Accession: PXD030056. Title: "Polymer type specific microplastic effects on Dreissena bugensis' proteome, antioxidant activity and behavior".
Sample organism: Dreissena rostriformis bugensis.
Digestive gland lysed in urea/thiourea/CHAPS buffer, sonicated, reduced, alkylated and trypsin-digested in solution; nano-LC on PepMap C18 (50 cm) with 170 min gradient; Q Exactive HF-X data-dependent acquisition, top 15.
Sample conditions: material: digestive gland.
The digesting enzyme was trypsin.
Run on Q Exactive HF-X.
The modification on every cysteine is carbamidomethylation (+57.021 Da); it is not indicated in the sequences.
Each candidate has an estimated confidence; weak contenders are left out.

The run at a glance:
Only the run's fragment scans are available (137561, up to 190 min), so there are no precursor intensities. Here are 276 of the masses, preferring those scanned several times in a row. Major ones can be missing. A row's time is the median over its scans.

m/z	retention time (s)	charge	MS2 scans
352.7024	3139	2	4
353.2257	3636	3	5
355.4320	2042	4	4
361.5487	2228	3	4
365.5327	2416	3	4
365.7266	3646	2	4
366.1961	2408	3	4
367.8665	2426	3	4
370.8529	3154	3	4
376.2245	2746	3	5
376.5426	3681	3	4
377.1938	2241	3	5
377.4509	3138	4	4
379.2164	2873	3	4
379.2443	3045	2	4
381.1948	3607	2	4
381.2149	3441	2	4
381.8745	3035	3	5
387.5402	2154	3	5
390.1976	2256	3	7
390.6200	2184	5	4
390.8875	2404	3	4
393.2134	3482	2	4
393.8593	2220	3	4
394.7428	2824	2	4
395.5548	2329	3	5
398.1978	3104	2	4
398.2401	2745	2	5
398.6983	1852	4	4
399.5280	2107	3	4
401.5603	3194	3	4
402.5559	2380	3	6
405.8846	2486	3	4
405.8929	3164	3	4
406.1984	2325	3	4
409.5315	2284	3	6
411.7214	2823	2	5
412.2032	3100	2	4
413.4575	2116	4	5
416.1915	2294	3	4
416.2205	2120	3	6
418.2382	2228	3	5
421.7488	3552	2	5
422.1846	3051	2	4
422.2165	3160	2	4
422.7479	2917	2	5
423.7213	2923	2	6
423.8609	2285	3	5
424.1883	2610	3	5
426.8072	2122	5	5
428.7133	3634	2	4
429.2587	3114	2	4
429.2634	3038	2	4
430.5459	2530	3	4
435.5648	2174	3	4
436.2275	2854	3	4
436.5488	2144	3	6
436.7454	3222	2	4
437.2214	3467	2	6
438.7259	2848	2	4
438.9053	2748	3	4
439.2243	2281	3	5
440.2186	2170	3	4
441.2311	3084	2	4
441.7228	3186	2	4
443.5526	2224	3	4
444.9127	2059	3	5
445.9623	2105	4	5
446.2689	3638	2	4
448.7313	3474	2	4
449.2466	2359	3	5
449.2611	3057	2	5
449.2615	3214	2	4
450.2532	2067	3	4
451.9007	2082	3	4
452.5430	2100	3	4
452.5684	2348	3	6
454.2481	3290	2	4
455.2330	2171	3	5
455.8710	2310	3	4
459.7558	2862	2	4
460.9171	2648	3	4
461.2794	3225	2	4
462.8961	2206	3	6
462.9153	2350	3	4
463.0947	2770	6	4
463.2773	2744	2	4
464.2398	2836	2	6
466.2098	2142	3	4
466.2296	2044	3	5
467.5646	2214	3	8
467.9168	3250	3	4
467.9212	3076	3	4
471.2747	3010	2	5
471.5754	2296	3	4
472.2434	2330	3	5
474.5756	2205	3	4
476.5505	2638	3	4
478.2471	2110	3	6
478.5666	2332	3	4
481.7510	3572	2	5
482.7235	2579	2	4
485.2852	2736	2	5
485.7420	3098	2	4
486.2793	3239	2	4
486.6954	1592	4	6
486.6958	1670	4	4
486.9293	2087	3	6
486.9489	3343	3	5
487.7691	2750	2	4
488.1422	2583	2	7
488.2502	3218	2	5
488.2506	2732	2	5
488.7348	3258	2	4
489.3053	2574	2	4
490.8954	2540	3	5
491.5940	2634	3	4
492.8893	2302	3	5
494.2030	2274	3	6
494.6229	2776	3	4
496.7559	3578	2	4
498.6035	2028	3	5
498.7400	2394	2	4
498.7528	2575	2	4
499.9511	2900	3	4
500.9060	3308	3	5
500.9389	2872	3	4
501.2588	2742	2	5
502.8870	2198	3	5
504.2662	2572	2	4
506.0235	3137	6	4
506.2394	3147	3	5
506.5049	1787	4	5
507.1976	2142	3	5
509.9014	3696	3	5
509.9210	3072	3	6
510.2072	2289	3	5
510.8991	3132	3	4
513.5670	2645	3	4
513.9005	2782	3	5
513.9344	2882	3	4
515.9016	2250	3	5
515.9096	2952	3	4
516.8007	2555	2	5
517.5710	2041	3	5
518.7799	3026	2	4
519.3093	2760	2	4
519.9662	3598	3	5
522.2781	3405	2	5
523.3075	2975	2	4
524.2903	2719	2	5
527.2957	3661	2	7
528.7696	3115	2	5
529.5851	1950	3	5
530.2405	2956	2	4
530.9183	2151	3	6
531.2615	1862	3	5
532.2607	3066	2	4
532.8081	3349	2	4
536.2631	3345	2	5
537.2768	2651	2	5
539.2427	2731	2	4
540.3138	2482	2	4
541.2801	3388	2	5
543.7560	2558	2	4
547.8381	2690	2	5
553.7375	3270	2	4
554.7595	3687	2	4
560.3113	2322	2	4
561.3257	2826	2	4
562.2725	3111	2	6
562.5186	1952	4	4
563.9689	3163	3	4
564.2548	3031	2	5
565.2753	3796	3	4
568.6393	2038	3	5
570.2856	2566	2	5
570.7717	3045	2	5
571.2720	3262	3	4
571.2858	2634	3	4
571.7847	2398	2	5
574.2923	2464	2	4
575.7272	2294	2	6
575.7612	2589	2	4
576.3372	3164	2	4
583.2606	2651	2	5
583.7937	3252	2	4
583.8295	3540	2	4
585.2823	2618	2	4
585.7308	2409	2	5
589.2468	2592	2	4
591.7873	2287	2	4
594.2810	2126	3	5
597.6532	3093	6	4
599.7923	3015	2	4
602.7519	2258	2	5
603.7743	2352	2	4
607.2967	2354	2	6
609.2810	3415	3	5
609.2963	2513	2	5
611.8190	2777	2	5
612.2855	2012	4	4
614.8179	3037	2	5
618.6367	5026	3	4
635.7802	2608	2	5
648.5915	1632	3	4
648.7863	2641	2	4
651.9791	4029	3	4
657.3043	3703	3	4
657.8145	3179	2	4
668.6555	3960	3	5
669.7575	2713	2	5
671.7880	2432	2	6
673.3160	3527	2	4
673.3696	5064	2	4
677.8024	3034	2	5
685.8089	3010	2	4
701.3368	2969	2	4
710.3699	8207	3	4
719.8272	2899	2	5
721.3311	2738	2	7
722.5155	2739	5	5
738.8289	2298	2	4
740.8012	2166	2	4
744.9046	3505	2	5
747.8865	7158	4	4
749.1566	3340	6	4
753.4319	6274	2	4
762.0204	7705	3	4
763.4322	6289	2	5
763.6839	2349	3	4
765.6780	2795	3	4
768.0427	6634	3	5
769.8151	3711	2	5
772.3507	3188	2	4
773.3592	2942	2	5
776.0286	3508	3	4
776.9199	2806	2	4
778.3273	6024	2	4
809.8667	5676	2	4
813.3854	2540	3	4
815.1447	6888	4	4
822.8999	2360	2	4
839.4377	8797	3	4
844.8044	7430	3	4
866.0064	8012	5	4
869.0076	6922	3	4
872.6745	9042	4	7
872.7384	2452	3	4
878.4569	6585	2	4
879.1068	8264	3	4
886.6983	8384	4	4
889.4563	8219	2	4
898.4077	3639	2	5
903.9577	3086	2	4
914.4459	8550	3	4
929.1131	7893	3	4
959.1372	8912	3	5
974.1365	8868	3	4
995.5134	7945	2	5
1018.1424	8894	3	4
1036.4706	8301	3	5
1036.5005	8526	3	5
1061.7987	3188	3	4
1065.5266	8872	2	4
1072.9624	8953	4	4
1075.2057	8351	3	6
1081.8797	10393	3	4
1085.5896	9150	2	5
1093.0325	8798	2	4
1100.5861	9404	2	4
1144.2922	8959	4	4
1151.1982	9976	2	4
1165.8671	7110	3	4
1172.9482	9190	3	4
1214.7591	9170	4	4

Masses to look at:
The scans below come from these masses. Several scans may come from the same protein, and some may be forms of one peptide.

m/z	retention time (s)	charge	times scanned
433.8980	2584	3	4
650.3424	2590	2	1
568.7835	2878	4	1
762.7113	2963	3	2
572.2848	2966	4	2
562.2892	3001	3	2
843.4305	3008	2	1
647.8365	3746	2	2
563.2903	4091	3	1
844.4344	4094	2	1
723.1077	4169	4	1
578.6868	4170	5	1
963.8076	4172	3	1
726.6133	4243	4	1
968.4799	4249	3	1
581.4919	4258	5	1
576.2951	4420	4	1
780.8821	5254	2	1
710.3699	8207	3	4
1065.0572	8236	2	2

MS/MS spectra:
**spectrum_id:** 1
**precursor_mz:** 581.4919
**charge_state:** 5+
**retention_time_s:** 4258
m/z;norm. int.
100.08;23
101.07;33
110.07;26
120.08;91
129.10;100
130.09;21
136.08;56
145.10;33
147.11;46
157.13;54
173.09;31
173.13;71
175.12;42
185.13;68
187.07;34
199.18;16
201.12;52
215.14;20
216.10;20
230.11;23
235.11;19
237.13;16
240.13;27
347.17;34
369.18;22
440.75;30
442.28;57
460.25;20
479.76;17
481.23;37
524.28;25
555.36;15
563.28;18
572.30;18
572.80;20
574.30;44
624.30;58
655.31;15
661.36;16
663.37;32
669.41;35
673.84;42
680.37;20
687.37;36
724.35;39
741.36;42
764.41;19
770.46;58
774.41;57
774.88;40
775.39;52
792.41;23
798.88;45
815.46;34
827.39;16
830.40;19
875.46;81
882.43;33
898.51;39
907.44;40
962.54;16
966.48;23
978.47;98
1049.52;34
Fragment annotation: nothing assigned
Candidate: no reliable match

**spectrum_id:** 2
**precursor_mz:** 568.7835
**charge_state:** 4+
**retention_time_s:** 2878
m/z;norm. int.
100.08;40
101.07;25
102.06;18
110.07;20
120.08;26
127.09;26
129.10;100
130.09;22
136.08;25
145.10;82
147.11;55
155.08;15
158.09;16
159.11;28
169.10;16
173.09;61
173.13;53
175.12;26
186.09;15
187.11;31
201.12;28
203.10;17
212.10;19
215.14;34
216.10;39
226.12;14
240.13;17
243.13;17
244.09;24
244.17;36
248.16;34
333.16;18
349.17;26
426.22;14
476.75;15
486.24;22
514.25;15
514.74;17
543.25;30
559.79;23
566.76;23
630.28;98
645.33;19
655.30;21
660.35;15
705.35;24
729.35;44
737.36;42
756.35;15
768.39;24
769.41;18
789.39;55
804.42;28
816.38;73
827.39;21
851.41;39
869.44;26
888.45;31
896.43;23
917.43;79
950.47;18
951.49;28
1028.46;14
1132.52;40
Fragment annotation: 147.11 is y1, 349.17 is y3, 486.24 is y4, 543.25 is y5, 630.28 is y6, 729.35 is y7, 705.35 is y21+++, 216.10 is b3, 129.10 is y1-H2O, 130.09 is y1-NH3, 101.07 is imm Q, 102.06 is imm E, 110.07 is imm H
Candidate: ASGDEKGPALTVSQTTVSGHSDK 0.90

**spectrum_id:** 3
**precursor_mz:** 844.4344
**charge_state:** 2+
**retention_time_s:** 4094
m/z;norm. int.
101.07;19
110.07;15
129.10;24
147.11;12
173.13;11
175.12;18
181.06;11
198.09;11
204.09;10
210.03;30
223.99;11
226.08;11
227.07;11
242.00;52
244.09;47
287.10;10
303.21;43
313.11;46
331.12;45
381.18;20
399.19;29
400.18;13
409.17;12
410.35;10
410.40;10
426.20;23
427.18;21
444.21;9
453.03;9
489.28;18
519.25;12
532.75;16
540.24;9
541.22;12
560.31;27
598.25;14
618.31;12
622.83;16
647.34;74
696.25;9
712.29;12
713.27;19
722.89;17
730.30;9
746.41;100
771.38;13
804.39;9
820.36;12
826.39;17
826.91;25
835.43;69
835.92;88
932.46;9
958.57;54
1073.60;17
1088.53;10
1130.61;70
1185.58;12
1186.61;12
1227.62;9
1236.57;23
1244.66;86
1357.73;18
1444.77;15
Fragment annotation: 147.11 is y1, 303.21 is y2, 489.28 is y4, 560.31 is y5, 647.34 is y6, 746.41 is y7, 958.57 is y9, 1073.60 is y10, 1130.61 is y11, 1244.66 is y12, 622.83 is y12++, 1357.73 is y13, 1444.77 is y14, 722.89 is y14++, 244.09 is b2, 331.12 is b3, 444.21 is b4, 730.30 is b7, 771.38 is b15++, 129.10 is y1-H2O, 1227.62 is y12-NH3, 226.08 is b2-H2O, 227.07 is b2-NH3, 313.11 is b3-H2O, 426.20 is b4-H2O, 427.18 is b4-NH3, 540.24 is b5-H2O, 541.22 is b5-NH3, 598.25 is b6-NH3, 712.29 is b7-H2O, 713.27 is b7-NH3, 101.07 is a1, 835.43 is parent-H2O++, 835.92 is parent-NH3++, 287.10 is int NGD, 400.18 is int INGD
Candidate: QDSINGDIVVSAADRK 0.99

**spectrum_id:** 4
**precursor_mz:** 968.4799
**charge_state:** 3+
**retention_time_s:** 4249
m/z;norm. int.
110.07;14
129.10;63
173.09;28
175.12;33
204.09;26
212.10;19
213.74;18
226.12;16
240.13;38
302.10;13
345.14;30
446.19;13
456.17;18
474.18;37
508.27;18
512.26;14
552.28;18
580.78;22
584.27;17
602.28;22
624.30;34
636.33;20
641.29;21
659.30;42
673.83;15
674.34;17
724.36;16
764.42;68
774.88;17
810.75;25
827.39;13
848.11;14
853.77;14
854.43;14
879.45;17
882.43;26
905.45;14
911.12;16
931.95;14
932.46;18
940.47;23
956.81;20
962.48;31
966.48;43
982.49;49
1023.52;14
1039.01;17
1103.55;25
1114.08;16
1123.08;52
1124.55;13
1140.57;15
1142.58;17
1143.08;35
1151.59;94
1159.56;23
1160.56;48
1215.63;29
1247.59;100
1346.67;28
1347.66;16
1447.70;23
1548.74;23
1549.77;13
Fragment annotation: nothing assigned
Candidate: none found

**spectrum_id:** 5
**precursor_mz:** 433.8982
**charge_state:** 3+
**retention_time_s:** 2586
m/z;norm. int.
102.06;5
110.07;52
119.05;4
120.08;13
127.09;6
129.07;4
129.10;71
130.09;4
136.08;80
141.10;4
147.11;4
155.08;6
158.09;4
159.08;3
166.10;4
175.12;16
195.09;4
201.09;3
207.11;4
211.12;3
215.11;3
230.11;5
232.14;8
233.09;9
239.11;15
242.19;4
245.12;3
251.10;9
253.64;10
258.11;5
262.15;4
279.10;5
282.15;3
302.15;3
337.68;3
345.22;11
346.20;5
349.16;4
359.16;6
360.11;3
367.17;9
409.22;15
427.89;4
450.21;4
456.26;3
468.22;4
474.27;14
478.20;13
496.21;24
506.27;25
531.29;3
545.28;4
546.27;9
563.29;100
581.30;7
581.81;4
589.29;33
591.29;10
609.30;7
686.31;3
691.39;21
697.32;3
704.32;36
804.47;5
Fragment annotation: 175.12 is y1, 262.15 is y2, 409.22 is y3, 506.27 is y4, 253.64 is y4++, 563.29 is y5, 282.15 is y5++, 691.39 is y6, 346.20 is y6++, 804.47 is y7, 531.29 is y10++, 581.81 is y11++, 239.11 is b2, 367.17 is b4, 496.21 is b5, 609.30 is b6, 158.09 is y1-NH3, 245.12 is y2-NH3, 545.28 is y5-H2O, 546.27 is y5-NH3, 337.68 is y6-NH3++, 349.16 is b4-H2O, 478.20 is b5-H2O, 591.29 is b6-H2O, 211.12 is a2, 468.22 is a5, 581.30 is a6, 427.89 is parent-H2O+++, 127.09 is int GP-CO, 129.07 is int GA, 155.08 is int GP, 159.08 is int TG, 201.09 is int AE, 230.11 is int TGA, 242.19 is int LK, 258.11 is int GAE, 302.15 is int GPF, 359.16 is int TGAE, 102.06 is imm E, 110.07 is imm H, 120.08 is imm F
Candidate: HTGAELKGPFSR 0.99

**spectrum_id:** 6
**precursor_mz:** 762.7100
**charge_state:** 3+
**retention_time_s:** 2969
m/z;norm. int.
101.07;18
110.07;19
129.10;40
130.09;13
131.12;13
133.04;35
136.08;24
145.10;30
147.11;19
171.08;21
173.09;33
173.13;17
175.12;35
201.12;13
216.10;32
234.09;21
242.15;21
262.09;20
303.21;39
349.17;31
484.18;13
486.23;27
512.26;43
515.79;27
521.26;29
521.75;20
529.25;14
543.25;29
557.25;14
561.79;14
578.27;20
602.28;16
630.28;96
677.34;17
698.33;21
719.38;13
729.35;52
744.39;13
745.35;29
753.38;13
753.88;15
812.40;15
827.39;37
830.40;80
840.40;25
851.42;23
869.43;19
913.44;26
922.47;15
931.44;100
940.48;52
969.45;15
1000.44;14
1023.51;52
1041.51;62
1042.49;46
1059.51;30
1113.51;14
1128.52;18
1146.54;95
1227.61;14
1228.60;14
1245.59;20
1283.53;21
Fragment annotation: nothing assigned
Candidate: unassigned

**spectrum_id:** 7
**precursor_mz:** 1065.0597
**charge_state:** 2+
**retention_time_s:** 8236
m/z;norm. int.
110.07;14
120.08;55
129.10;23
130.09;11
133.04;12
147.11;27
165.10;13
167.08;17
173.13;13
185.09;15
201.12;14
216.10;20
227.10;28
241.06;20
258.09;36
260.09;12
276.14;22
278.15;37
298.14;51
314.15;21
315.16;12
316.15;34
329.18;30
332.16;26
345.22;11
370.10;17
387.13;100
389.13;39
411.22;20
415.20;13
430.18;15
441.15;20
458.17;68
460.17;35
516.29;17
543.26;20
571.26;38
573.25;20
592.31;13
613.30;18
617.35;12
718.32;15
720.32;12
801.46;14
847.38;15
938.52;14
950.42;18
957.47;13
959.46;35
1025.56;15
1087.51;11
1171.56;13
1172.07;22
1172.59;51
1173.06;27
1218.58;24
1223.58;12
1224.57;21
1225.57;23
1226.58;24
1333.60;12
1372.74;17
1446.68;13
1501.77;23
Fragment annotation: 516.29 is y4, 617.35 is y5, 801.46 is y7, 938.52 is y8, 1025.56 is y9, 1372.74 is y12, 1501.77 is y13, 201.12 is b2, 316.15 is b3, 957.47 is b9, 298.14 is b3-H2O, 173.13 is a2, 110.07 is imm H, 120.08 is imm F
Candidate: TVDVNVETVFSHALTPFPR 0.99

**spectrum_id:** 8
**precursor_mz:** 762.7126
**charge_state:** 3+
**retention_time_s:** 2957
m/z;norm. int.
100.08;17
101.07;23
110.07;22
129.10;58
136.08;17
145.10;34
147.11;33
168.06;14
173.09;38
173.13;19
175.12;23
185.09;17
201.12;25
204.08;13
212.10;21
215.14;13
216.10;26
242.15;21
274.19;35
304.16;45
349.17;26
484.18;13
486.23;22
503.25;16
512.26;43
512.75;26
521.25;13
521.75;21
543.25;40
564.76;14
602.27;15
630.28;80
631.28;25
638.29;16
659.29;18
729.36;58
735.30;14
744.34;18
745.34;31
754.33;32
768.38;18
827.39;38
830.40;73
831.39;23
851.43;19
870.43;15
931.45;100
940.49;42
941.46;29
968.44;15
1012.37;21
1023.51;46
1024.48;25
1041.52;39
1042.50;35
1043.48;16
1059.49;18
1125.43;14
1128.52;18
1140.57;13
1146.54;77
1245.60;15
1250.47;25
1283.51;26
Fragment annotation: nothing assigned
Candidate: no peptide assigned

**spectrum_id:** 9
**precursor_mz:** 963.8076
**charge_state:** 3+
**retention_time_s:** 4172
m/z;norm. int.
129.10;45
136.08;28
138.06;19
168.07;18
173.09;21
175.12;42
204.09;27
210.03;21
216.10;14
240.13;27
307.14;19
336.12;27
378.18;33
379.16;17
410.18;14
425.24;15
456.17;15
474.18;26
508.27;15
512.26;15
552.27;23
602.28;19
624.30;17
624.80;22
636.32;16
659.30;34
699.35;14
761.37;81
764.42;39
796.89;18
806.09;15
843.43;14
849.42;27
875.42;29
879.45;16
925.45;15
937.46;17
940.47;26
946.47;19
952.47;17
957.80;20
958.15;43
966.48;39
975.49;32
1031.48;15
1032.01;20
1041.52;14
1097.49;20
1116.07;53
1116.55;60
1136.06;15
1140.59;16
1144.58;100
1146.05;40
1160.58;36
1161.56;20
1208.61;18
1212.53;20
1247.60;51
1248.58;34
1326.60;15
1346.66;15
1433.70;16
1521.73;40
Compared with scan 2, the neutral mass is about 617.30 Da heavier. Shared peaks include that scan's b3. Shifted by that mass: scan 2's y1 to 764.42 (y5 here), y3 to 966.48 (y7 here), y6 to 1247.60 (y10 here), y7 to 1346.66 (y11 here).
Fragment annotation: 175.12 is y1, 508.27 is y3, 636.32 is y4, 764.42 is y5, 879.45 is y6, 966.48 is y7, 552.27 is y8++, 1160.58 is y9, 1247.60 is y10, 624.30 is y10++, 1346.66 is y11, 216.10 is b3, 957.80 is parent-H2O+++, 958.15 is parent-NH3+++, 624.80 is y10++ isotope
Candidate: ASGDEKGPALTVSQTTVSGHSDKQFWR 0.90

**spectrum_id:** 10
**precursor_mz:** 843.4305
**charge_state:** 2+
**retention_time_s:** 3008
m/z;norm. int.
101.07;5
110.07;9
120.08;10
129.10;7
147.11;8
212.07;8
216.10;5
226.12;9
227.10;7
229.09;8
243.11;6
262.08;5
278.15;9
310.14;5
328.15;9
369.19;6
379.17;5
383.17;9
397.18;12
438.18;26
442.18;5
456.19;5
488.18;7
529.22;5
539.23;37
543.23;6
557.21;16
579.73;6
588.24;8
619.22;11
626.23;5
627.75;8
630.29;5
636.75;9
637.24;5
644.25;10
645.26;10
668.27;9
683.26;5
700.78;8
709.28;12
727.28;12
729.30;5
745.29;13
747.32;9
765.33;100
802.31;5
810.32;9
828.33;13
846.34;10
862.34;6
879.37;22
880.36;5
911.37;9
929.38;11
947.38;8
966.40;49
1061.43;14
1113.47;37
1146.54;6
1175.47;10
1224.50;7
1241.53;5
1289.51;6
Fragment annotation: 147.11 is y1, 630.29 is y6, 1146.54 is y11, 226.12 is b3, 129.10 is y1-H2O, 101.07 is imm Q, 110.07 is imm H
Candidate: GPALTVSQTTVSGHSDK at M+1 0.35

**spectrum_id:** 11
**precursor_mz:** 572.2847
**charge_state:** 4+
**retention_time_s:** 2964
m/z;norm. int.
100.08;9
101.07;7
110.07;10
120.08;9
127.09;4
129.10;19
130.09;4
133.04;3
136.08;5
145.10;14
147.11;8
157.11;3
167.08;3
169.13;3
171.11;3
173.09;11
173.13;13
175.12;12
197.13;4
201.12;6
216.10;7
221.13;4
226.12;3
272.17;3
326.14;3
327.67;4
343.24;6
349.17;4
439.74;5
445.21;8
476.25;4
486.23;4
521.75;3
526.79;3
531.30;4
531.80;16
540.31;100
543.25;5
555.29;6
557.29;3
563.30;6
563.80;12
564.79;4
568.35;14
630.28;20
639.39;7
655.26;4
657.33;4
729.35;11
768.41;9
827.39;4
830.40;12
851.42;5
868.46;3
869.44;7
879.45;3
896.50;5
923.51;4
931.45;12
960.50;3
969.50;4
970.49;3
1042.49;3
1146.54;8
Fragment annotation: nothing assigned
Candidate: no reliable match

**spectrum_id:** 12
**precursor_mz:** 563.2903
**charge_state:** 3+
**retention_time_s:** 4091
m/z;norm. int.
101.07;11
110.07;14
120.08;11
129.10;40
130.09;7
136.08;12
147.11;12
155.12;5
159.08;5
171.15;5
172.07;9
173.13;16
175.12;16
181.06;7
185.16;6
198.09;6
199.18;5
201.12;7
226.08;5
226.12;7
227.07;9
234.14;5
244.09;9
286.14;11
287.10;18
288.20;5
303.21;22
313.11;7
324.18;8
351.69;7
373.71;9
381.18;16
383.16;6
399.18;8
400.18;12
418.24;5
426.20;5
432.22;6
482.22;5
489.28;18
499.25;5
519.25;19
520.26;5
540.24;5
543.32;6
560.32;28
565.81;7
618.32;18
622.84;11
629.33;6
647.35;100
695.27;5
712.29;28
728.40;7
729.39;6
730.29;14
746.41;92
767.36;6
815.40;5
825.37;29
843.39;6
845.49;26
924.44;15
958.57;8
The same neutral mass as scan 3, in a different charge state and at about the same time. Recurring here: that scan's y1, y2, y4, y5, y6, y7, y9 and y12++.
Fragment annotation: 147.11 is y1, 303.21 is y2, 418.24 is y3, 489.28 is y4, 560.32 is y5, 647.35 is y6, 324.18 is y6++, 746.41 is y7, 373.71 is y7++, 845.49 is y8, 958.57 is y9, 565.81 is y11++, 622.84 is y12++, 244.09 is b2, 843.39 is b8, 129.10 is y1-H2O, 130.09 is y1-NH3, 629.33 is y6-H2O, 728.40 is y7-H2O, 729.39 is y7-NH3, 226.08 is b2-H2O, 227.07 is b2-NH3, 313.11 is b3-H2O, 426.20 is b4-H2O, 540.24 is b5-H2O, 712.29 is b7-H2O, 825.37 is b8-H2O, 924.44 is b9-H2O, 101.07 is a1, 159.08 is int SA, 172.07 is int NG, 173.13 is int SI-CO, 201.12 is int SI, 286.14 is int GDI, 287.10 is int NGD, 400.18 is int INGD
Candidate: QDSINGDIVVSAADRK 0.99

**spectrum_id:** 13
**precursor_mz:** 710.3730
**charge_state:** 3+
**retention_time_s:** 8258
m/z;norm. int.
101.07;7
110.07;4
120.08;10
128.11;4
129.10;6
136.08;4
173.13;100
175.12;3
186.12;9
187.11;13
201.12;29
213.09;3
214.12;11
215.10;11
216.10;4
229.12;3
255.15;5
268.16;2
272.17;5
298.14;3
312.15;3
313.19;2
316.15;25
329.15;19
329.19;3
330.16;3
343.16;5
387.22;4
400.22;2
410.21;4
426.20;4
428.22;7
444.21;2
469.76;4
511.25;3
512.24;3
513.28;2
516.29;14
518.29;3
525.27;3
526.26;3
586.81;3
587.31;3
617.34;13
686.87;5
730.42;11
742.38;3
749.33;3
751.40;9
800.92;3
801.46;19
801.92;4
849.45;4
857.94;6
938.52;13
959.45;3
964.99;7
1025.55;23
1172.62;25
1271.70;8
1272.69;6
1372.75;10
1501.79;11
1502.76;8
The same neutral mass as scan 7, at another charge and at about the same time. Recurring here: scan 7's b3, y4, y5, y7, y8, y9, y12 and y13.
Fragment annotation: 175.12 is y1, 272.17 is y2, 516.29 is y4, 617.34 is y5, 730.42 is y6, 801.46 is y7, 938.52 is y8, 469.76 is y8++, 1025.55 is y9, 513.28 is y9++, 1172.62 is y10, 586.81 is y10++, 1271.70 is y11, 1372.75 is y12, 686.87 is y12++, 1501.79 is y13, 751.40 is y13++, 800.92 is y14++, 857.94 is y15++, 964.99 is y17++, 201.12 is b2, 316.15 is b3, 255.15 is y2-NH3, 742.38 is y13-H2O++, 849.45 is y15-NH3++, 298.14 is b3-H2O, 511.25 is b5-H2O, 512.24 is b5-NH3, 173.13 is a2, 186.12 is int VN-CO, 187.11 is int VD-CO, 214.12 is int VN, 215.10 is int VD, 313.19 is int VNV, 329.15 is int DVN, 343.16 is int NVE, 428.22 is int VDVN, 444.21 is int NVET, 110.07 is imm H, 120.08 is imm F, 587.31 is y10++ isotope
Candidate: TVDVNVETVFSHALTPFPR 0.99

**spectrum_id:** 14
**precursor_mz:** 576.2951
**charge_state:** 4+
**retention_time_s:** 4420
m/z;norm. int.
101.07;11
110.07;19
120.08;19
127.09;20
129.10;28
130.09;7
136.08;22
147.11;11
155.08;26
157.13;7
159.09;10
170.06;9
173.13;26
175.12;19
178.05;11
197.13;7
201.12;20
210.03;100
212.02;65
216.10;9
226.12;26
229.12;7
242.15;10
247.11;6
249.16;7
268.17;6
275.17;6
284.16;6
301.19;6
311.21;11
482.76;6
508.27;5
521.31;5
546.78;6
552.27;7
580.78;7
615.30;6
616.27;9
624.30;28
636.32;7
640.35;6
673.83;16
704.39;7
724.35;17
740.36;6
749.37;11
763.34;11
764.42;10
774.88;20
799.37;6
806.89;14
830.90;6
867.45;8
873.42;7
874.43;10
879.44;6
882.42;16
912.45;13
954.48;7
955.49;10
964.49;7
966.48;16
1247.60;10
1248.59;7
Against scan 9, this peptide measures about 587.25 Da lighter. Shared peaks include scan 9's y3, y4, y5, y6, y7, y8++, y10 and y10++.
Fragment annotation: 175.12 is y1, 508.27 is y3, 636.32 is y4, 764.42 is y5, 879.44 is y6, 966.48 is y7, 552.27 is y8++, 580.78 is y9++, 1247.60 is y10, 624.30 is y10++, 673.83 is y11++, 724.35 is y12++, 774.88 is y13++, 882.42 is y15++, 155.08 is b2, 226.12 is b3, 615.30 is y10-H2O++, 873.42 is y15-H2O++, 521.31 is b6-H2O, 127.09 is a2, 101.07 is imm Q, 110.07 is imm H, 120.08 is imm F, 159.09 is imm W
Candidate: GPALTVSQTTVSGHSDKQFWR 0.99

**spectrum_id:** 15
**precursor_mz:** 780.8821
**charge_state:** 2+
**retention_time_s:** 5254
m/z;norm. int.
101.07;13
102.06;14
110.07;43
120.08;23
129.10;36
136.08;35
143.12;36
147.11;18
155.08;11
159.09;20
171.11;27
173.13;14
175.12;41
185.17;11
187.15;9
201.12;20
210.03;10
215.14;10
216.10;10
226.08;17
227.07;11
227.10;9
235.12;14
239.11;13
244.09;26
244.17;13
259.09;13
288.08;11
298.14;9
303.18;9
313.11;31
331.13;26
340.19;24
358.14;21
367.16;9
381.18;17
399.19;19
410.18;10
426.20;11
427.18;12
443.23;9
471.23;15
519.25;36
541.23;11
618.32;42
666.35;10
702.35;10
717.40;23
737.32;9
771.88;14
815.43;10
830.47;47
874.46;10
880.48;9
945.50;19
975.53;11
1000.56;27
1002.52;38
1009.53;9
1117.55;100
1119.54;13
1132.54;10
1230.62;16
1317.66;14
Relative to scan 3, this peptide measures about 127.10 Da lighter. Shared peaks include scan 3's b2 and b3. Shifted by that mass: scan 3's y12 to 1117.55 (y11 here), y13 to 1230.62 (y12 here), y14 to 1317.66 (y13 here).
Fragment annotation: 175.12 is y1, 519.25 is y5, 618.32 is y6, 830.47 is y8, 945.50 is y9, 1002.52 is y10, 1117.55 is y11, 1230.62 is y12, 1317.66 is y13, 244.09 is b2, 331.13 is b3, 226.08 is b2-H2O, 227.07 is b2-NH3, 313.11 is b3-H2O, 426.20 is b4-H2O, 427.18 is b4-NH3, 541.23 is b5-H2O, 101.07 is a1, 216.10 is a2, 771.88 is parent-H2O++, 173.13 is int SI-CO, 201.12 is int SI, 288.08 is int N(+0.98)GD
Candidate: QDSIN(+0.98)GDIVVSAADR 0.99

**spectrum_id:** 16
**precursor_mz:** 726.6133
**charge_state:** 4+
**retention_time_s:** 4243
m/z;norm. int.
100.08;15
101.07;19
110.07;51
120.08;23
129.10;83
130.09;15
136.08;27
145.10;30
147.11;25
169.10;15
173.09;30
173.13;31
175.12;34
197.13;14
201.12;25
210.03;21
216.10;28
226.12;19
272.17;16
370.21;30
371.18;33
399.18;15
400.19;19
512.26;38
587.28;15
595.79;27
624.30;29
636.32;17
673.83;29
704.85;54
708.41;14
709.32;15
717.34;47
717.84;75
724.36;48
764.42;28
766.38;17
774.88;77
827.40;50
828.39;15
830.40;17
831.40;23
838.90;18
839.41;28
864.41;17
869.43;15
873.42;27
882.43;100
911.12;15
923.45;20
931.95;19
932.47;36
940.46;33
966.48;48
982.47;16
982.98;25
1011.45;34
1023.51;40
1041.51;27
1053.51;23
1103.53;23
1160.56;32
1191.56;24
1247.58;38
Fragment annotation: nothing assigned
Candidate: none found

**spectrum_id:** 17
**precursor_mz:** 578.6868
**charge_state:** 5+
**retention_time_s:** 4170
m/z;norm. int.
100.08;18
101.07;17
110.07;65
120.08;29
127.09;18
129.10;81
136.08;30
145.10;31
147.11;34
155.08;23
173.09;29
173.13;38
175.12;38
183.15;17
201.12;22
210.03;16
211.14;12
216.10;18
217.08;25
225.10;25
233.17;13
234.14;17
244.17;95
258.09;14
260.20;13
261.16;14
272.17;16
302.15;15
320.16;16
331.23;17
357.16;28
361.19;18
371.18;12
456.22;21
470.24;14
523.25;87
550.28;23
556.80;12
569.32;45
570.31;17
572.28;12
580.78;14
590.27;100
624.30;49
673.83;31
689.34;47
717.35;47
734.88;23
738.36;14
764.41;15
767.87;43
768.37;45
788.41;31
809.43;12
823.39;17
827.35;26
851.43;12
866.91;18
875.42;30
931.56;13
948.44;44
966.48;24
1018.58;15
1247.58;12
The same neutral mass as scan 9, in a different charge state and at about the same time. Shared peaks include that scan's b3, y1, y5, y7, y10 and y10++.
Fragment annotation: 175.12 is y1, 361.19 is y2, 764.41 is y5, 966.48 is y7, 580.78 is y9++, 1247.58 is y10, 624.30 is y10++, 673.83 is y11++, 216.10 is b3, 572.28 is y9-NH3++, 101.07 is imm Q, 110.07 is imm H, 120.08 is imm F
Candidate: ASGDEKGPALTVSQTTVSGHSDKQFWR 0.90

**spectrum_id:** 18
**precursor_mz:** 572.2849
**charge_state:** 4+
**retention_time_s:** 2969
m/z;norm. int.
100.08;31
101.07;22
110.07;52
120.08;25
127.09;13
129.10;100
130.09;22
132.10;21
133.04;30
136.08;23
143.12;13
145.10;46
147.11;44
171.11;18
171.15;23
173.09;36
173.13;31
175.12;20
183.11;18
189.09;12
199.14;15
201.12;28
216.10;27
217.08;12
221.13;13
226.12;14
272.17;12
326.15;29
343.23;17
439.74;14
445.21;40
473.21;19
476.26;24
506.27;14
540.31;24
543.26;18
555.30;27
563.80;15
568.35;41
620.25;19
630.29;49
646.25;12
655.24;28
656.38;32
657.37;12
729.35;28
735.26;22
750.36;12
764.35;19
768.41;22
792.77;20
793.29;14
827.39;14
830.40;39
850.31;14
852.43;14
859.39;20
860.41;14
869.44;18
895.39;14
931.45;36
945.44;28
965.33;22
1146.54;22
Fragment annotation: nothing assigned
Candidate: no peptide assigned

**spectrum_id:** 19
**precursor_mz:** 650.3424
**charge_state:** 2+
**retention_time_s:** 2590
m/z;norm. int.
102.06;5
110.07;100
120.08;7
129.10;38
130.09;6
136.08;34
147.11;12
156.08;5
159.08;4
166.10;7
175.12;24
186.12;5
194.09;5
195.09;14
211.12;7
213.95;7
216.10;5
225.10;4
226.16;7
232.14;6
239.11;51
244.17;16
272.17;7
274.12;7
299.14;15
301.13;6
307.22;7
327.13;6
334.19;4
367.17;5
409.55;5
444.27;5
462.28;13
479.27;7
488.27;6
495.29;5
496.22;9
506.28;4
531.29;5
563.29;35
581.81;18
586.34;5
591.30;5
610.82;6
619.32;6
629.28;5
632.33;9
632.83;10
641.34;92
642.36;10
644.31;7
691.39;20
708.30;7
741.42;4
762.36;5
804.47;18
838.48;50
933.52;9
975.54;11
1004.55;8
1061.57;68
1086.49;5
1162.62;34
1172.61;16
The same neutral mass as scan 5, in a different charge state and at about the same time. Shared peaks include that scan's b5, y1, y4, y5, y6, y7, y10++ and y11++.
Fragment annotation: 175.12 is y1, 506.28 is y4, 563.29 is y5, 691.39 is y6, 804.47 is y7, 933.52 is y8, 1004.55 is y9, 1061.57 is y10, 531.29 is y10++, 1162.62 is y11, 581.81 is y11++, 239.11 is b2, 367.17 is b4, 496.22 is b5, 211.12 is a2, 641.34 is parent-H2O++, 159.08 is int TG, 186.12 is int KG, 102.06 is imm E, 110.07 is imm H, 120.08 is imm F
Candidate: HTGAELKGPFSR 0.99

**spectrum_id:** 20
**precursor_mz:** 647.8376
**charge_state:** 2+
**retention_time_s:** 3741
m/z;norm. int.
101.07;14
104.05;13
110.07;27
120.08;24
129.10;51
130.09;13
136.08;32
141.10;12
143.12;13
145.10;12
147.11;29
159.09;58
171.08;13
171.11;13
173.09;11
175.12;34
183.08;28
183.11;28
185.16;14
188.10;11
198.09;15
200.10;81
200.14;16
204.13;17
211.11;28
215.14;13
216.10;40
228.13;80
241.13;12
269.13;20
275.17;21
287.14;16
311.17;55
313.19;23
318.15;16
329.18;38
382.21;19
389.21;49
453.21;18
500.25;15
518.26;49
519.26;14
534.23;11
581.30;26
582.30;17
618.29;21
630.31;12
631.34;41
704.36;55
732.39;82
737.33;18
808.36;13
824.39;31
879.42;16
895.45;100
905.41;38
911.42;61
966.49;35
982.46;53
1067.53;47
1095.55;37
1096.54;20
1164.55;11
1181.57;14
Fragment annotation: 147.11 is y1, 204.13 is y2, 275.17 is y3, 389.21 is y4, 518.26 is y5, 631.34 is y6, 732.39 is y7, 895.45 is y8, 966.49 is y9, 1067.53 is y10, 228.13 is b2, 329.18 is b3, 129.10 is y1-H2O, 130.09 is y1-NH3, 500.25 is y5-H2O, 1164.55 is y11-NH3, 211.11 is b2-NH3, 311.17 is b3-H2O, 382.21 is b4-H2O, 200.14 is a2, 145.10 is int TA-CO, 173.09 is int TA, 188.10 is int NT-CO, 198.09 is int NT-H2O, 215.14 is int TL, 216.10 is int NT, 269.13 is int NTA-H2O, 287.14 is int NTA, 136.08 is imm Y
Candidate: INTAYTLENAGK 0.99

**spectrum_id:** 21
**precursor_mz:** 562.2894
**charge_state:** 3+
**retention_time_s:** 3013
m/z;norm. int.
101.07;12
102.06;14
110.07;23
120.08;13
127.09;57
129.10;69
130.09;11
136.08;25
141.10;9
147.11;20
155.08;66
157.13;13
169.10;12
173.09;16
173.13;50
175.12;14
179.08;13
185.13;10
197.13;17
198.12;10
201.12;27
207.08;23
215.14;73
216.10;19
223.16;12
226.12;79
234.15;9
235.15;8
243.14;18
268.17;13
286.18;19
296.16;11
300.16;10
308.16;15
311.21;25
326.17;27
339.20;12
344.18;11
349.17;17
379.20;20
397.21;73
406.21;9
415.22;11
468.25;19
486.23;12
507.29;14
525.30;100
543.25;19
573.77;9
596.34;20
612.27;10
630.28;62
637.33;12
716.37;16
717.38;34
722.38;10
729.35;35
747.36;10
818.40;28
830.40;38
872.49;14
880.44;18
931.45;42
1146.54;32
Compared with scan 2, this peptide measures about 587.26 Da lighter. The peaks in common include scan 2's y1, y3, y4, y5, y6 and y7.
Fragment annotation: 147.11 is y1, 349.17 is y3, 486.23 is y4, 543.25 is y5, 630.28 is y6, 729.35 is y7, 830.40 is y8, 931.45 is y9, 1146.54 is y11, 573.77 is y11++, 155.08 is b2, 226.12 is b3, 339.20 is b4, 129.10 is y1-H2O, 130.09 is y1-NH3, 612.27 is y6-H2O, 127.09 is a2, 198.12 is a3, 311.21 is a4, 268.17 is int ALT-H2O, 286.18 is int ALT, 101.07 is imm Q, 110.07 is imm H
Candidate: GPALTVSQTTVSGHSDK 0.99

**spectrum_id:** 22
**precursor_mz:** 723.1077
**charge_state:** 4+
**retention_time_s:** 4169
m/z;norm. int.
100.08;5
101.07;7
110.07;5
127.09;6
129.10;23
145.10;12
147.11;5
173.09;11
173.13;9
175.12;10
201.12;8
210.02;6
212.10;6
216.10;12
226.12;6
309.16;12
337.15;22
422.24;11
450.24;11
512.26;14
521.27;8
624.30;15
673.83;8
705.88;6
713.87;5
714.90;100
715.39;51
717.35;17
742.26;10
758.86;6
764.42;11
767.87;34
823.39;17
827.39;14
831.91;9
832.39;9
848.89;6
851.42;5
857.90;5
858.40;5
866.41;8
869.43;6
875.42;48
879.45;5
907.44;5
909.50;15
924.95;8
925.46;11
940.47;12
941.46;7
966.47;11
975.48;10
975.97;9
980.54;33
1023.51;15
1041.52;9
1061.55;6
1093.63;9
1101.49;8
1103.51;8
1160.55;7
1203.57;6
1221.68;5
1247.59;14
The same neutral mass as scan 9, at another charge and at about the same time. Shared peaks include scan 9's b3, y1, y5, y6, y7, y9, y10 and y10++.
Fragment annotation: 175.12 is y1, 764.42 is y5, 879.45 is y6, 966.47 is y7, 1160.55 is y9, 1247.59 is y10, 624.30 is y10++, 673.83 is y11++, 216.10 is b3, 101.07 is imm Q, 110.07 is imm H
Candidate: ASGDEKGPALTVSQTTVSGHSDKQFWR 0.90

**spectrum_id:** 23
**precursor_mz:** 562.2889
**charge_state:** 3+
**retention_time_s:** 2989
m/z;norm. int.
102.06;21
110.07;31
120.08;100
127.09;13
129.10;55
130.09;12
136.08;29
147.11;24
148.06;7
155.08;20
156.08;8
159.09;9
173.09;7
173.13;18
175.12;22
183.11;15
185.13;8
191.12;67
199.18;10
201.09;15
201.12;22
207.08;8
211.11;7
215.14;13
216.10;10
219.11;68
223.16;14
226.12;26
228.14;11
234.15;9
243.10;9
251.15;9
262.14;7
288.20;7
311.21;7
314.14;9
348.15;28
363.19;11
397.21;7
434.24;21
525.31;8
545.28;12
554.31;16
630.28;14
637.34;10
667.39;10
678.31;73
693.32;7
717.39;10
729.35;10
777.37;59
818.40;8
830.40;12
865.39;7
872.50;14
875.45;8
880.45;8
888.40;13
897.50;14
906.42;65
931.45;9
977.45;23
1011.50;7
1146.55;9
The same precursor as scan 21 and at about the same time. Shared peaks include that scan's b2, b3, y1, y6, y7, y8, y9 and y11.
Fragment annotation: 147.11 is y1, 262.14 is y2, 630.28 is y6, 729.35 is y7, 830.40 is y8, 931.45 is y9, 1146.55 is y11, 155.08 is b2, 226.12 is b3, 129.10 is y1-H2O, 130.09 is y1-NH3, 127.09 is a2, 110.07 is imm H
Candidate: GPALTVSQTTVSGHSDK 0.99

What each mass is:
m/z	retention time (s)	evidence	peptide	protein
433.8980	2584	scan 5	HTGAELKGPFSR	Dolichyl-diphosphooligosaccharide--protein glycosyltransferase subunit 1 (A0A9D4MRV9)
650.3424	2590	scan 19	HTGAELKGPFSR	Dolichyl-diphosphooligosaccharide--protein glycosyltransferase subunit 1 (A0A9D4MRV9)
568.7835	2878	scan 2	ASGDEKGPALTVSQTTVSGHSDK	Dolichyl-diphosphooligosaccharide--protein glycosyltransferase subunit 1 (A0A9D4MRV9)
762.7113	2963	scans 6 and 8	unlabelled	-
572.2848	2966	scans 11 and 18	unlabelled	-
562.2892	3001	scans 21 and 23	GPALTVSQTTVSGHSDK	Dolichyl-diphosphooligosaccharide--protein glycosyltransferase subunit 1 (A0A9D4MRV9)
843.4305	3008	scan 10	GPALTVSQTTVSGHSDK at M+1 (only a guess)	Dolichyl-diphosphooligosaccharide--protein glycosyltransferase subunit 1 (A0A9D4MRV9), if the peptide is right
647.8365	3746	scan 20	INTAYTLENAGK	Dolichyl-diphosphooligosaccharide--protein glycosyltransferase subunit 1 (A0A9D4MRV9)
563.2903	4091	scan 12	QDSINGDIVVSAADRK	Dolichyl-diphosphooligosaccharide--protein glycosyltransferase subunit 1 (A0A9D4MRV9)
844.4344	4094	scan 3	QDSINGDIVVSAADRK	Dolichyl-diphosphooligosaccharide--protein glycosyltransferase subunit 1 (A0A9D4MRV9)
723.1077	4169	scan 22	ASGDEKGPALTVSQTTVSGHSDKQFWR	Dolichyl-diphosphooligosaccharide--protein glycosyltransferase subunit 1 (A0A9D4MRV9)
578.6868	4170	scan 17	ASGDEKGPALTVSQTTVSGHSDKQFWR	Dolichyl-diphosphooligosaccharide--protein glycosyltransferase subunit 1 (A0A9D4MRV9)
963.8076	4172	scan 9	ASGDEKGPALTVSQTTVSGHSDKQFWR	Dolichyl-diphosphooligosaccharide--protein glycosyltransferase subunit 1 (A0A9D4MRV9)
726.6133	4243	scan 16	unlabelled	-
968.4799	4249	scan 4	unlabelled	-
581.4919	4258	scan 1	unlabelled	-
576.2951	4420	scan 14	GPALTVSQTTVSGHSDKQFWR	Dolichyl-diphosphooligosaccharide--protein glycosyltransferase subunit 1 (A0A9D4MRV9)
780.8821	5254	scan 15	QDSIN(+0.98)GDIVVSAADR	Dolichyl-diphosphooligosaccharide--protein glycosyltransferase subunit 1 (A0A9D4MRV9)
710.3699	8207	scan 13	TVDVNVETVFSHALTPFPR	Dolichyl-diphosphooligosaccharide--protein glycosyltransferase subunit 1 (A0A9D4MRV9)
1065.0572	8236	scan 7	TVDVNVETVFSHALTPFPR	Dolichyl-diphosphooligosaccharide--protein glycosyltransferase subunit 1 (A0A9D4MRV9)

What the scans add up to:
- Scans 2, 3, 5, 7, 9, 12, 13, 14, 15, 17, 19, 20, 21, 22 and 23: 9 peptides of Dolichyl-diphosphooligosaccharide--protein glycosyltransferase subunit 1 (DPMN_005286, A0A9D4MRV9, Dreissena polymorpha). These scans cover residues 24-39, 49-60, 87-113, 125-143 and 251-262 of its 606 residues. Scan 10 may belong here too.